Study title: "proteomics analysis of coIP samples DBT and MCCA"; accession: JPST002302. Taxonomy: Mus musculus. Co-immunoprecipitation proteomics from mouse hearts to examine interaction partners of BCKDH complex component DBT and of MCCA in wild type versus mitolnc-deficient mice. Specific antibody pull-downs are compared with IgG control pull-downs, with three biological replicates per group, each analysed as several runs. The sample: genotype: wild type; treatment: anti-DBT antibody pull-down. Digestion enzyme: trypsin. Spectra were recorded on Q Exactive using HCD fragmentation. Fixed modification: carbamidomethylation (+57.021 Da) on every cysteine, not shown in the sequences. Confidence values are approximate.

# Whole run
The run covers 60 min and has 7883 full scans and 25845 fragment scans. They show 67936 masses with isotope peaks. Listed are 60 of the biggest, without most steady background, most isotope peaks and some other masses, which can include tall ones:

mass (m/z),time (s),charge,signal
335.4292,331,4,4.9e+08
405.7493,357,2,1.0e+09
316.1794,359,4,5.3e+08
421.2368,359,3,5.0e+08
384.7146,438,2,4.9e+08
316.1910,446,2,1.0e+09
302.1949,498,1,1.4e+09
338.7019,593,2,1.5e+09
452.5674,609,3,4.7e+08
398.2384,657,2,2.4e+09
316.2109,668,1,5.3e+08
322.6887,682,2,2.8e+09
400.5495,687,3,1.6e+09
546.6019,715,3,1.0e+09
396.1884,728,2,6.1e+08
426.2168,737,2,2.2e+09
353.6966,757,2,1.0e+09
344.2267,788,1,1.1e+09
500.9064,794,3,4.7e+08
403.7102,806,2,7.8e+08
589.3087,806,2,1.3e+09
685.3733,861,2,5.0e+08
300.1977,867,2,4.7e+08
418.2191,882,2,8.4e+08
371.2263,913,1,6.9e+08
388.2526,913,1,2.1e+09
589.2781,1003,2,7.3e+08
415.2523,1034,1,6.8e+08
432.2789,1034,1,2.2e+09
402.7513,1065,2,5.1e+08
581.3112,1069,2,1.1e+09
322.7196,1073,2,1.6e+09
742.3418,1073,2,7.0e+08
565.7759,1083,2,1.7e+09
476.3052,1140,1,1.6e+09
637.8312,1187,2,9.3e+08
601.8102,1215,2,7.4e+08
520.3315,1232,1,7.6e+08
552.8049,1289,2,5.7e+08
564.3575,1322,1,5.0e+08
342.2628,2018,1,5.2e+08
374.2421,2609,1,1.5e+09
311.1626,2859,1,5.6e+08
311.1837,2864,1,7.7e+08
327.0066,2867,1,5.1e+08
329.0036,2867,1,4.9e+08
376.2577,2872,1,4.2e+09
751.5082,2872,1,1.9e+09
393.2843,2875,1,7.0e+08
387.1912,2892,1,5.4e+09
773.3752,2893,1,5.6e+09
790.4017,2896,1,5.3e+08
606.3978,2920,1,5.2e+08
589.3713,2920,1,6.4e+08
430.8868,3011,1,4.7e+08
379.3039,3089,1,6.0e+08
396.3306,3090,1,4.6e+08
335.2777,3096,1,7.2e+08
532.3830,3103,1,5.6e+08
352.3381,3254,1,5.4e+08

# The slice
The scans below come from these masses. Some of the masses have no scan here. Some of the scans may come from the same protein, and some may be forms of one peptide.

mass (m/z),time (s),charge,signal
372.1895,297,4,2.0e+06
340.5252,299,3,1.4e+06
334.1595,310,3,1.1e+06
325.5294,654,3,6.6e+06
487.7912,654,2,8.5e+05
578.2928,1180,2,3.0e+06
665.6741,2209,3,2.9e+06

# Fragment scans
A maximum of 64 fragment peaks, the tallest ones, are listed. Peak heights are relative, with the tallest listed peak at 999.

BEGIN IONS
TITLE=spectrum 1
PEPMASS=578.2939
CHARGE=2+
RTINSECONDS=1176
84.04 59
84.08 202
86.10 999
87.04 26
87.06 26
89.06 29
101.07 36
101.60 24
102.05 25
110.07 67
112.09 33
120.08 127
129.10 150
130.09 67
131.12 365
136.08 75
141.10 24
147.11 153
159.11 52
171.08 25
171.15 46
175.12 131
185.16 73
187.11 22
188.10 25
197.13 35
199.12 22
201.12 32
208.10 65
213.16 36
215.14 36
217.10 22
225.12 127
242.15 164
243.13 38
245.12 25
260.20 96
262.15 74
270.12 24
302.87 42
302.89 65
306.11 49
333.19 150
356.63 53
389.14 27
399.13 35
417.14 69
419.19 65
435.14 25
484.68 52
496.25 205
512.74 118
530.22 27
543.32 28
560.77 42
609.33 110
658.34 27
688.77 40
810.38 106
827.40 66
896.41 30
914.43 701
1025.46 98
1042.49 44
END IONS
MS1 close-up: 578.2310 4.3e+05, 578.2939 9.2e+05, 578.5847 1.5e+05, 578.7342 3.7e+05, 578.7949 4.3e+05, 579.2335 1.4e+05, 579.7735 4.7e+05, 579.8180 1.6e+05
Putative peptide: LQSW(+31.99)LYASR, probability 0.90
Protein: NADH dehydrogenase [ubiquinone] 1 alpha subcomplex subunit 10, mitochondrial (Ndufa10, Q99LC3)
What each peak is: [(86.10, "imm L/I"), (914.43, "y7"), (496.25, "y4"), (242.15, "b2"), (333.19, "y3"), (175.12, "y1"), (225.12, "b2-NH3"), (512.74, "y8-H2O^2"), (609.33, "y5"), (810.38, "y6-NH3"), (1025.46, "y8-NH3"), (136.08, "imm Y"), (262.15, "y2"), (827.40, "y6"), (419.19, "internal SW(+31.99)L"), (84.04, "imm Q-NH3"), (306.11, "internal SW(+31.99)"), (1042.49, "y8"), (101.07, "imm Q"), (112.09, "imm R-NH3"), (530.22, "b4-NH3"), (245.12, "y2-NH3")]

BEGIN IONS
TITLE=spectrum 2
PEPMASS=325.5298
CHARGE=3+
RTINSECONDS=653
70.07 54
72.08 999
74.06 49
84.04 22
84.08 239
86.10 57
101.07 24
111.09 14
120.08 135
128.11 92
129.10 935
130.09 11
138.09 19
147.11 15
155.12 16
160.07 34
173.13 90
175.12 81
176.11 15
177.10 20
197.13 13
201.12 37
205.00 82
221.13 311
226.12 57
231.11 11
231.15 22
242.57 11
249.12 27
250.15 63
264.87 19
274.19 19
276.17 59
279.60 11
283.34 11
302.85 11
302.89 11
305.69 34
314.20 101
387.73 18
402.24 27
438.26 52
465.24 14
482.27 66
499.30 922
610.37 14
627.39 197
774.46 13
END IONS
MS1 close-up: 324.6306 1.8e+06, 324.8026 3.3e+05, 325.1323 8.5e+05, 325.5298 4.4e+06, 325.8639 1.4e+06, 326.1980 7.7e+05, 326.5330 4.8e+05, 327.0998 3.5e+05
Putative peptide: VTFKPQVR, probability 0.99
Protein: Caveolae-associated protein 4 (Cavin4, A2AMM0)
What each peak is: [(72.08, "imm V"), (499.30, "y4"), (221.13, "internal TF-CO"), (84.08, "imm K-NH3"), (627.39, "y5"), (120.08, "imm F"), (314.20, "y5^2"), (173.13, "a2"), (175.12, "y1"), (482.27, "y4-NH3"), (250.15, "y4^2"), (276.17, "internal FK"), (226.12, "internal PQ"), (70.07, "imm P"), (438.26, "y7^2"), (74.06, "imm T"), (201.12, "b2"), (305.69, "y5-NH3^2"), (402.24, "y3"), (249.12, "internal TF"), (101.07, "imm Q"), (84.04, "imm Q-NH3"), (274.19, "y2"), (387.73, "y6^2"), (610.37, "y5-NH3"), (774.46, "y6"), (231.11, "internal TF-H2O")]

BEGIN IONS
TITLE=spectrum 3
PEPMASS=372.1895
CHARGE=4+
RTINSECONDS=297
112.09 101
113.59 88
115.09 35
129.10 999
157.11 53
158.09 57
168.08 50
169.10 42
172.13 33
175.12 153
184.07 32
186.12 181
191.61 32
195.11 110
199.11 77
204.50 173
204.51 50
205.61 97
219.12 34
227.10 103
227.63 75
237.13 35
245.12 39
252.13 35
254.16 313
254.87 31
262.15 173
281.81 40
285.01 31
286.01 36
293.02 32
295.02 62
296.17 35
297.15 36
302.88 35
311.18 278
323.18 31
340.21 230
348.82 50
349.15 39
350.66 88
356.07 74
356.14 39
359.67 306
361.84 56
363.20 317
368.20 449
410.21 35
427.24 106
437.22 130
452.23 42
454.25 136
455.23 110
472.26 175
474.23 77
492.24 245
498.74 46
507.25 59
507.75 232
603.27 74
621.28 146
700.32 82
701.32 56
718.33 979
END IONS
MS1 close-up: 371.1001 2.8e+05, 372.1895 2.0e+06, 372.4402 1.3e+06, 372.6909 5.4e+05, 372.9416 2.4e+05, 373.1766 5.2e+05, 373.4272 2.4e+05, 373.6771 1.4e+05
Putative peptide: RPGGSQGKPEETSR, probability 0.99
Protein: Transmembrane protein 143 (Tmem143, Q8VD26)
What each peak is: [(718.33, "y6"), (368.20, "b4"), (363.20, "y3"), (254.16, "b2"), (359.67, "y6^2"), (311.18, "b3"), (492.24, "y4"), (507.75, "y9-NH3^2"), (340.21, "a4"), (186.12, "internal GK"), (262.15, "y2"), (175.12, "y1"), (621.28, "y5"), (437.22, "b5-H2O"), (455.23, "b5"), (427.24, "a5"), (227.10, "internal PE"), (112.09, "imm R-NH3"), (350.66, "y6-H2O^2"), (700.32, "y6-H2O"), (474.23, "y4-H2O"), (199.11, "internal PE-CO"), (603.27, "y5-H2O"), (507.25, "y9-H2O^2"), (158.09, "y1-NH3"), (157.11, "y1-H2O"), (452.23, "y8^2"), (245.12, "y2-NH3"), (356.14, "internal PEE"), (237.13, "b2-NH3"), (219.12, "b5-H2O^2")]

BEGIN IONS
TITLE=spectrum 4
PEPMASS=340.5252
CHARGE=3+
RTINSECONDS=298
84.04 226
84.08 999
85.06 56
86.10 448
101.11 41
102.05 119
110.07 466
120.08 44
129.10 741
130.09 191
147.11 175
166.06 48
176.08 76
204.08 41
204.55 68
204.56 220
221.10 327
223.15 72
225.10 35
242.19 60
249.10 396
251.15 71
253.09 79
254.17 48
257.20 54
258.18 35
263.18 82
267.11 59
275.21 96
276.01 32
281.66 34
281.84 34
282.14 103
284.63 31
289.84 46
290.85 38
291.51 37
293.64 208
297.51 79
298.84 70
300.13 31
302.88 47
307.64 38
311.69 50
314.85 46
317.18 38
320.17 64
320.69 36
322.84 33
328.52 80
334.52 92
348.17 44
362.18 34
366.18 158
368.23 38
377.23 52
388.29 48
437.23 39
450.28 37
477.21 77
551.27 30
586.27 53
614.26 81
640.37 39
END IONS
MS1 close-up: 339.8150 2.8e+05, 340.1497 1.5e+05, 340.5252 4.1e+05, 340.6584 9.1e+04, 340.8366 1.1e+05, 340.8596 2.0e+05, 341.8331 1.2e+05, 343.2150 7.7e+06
Putative peptide: EHIDHIKK, probability 0.99
Protein: Caveolae-associated protein 4 (Cavin4, A2AMM0)
What each peak is: [(84.08, "imm K-NH3"), (129.10, "y1-H2O"), (110.07, "imm H"), (86.10, "imm L/I"), (249.10, "b2-H2O"), (84.04, "imm E-H2O"), (130.09, "y1-NH3"), (147.11, "y1"), (366.18, "internal HID"), (102.05, "a1"), (275.21, "y2"), (334.52, "parent-H2O^3"), (263.18, "y4^2"), (614.26, "b5-H2O"), (297.51, "y7^3"), (477.21, "b4-H2O"), (267.11, "b2"), (257.20, "y2-H2O"), (377.23, "y6^2"), (311.69, "y5-H2O^2"), (388.29, "y3"), (101.11, "imm K"), (640.37, "y5"), (437.23, "b7^2"), (307.64, "b5-H2O^2"), (368.23, "y6-H2O^2"), (320.69, "y5^2"), (258.18, "y2-NH3"), (362.18, "b3-H2O")]

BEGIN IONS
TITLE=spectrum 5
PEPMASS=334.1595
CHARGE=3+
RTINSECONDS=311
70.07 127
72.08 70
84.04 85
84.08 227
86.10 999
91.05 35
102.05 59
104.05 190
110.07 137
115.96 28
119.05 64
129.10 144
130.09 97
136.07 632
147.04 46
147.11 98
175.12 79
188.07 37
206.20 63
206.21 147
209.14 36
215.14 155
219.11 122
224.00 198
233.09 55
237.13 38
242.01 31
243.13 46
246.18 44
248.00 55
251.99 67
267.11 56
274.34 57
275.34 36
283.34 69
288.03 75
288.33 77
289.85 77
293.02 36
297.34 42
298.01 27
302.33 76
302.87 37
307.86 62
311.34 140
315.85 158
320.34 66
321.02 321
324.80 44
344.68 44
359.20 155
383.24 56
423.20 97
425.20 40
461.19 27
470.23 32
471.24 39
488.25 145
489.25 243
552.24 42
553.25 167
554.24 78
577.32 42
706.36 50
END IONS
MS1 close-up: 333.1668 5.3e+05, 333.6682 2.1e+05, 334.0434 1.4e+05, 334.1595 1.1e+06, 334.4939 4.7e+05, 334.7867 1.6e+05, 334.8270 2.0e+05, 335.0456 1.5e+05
Putative peptide: YMEGHHVK, probability 0.99
Protein: Mitochondrial import inner membrane translocase subunit TIM50 (Timm50, Q9D880)
What each peak is: [(136.07, "imm Y"), (84.08, "imm K-NH3"), (104.05, "imm M"), (129.10, "y1-H2O"), (110.07, "imm H"), (147.11, "y1"), (130.09, "y1-NH3"), (84.04, "imm E-H2O"), (72.08, "imm V"), (102.05, "imm E"), (383.24, "y3"), (267.11, "a2"), (706.36, "y6"), (344.68, "y6-H2O^2"), (246.18, "y2"), (577.32, "y5"), (461.19, "internal EGHH")]

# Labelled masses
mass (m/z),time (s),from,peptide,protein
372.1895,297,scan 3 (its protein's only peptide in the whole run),RPGGSQGKPEETSR,Tmem143 (rests on one peptide)
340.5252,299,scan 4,EHIDHIKK,Cavin4
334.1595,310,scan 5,YMEGHHVK,Timm50
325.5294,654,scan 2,VTFKPQVR,Cavin4
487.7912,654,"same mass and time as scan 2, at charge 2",VTFKPQVR,Cavin4
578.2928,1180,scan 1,LQSW(+31.99)LYASR,Ndufa10
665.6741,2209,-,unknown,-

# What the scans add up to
- Scans 2 and 4: 2 peptides of Caveolae-associated protein 4 (Cavin4, A2AMM0). These scans cover residues 192-199 and 340-347 of its 362 residues.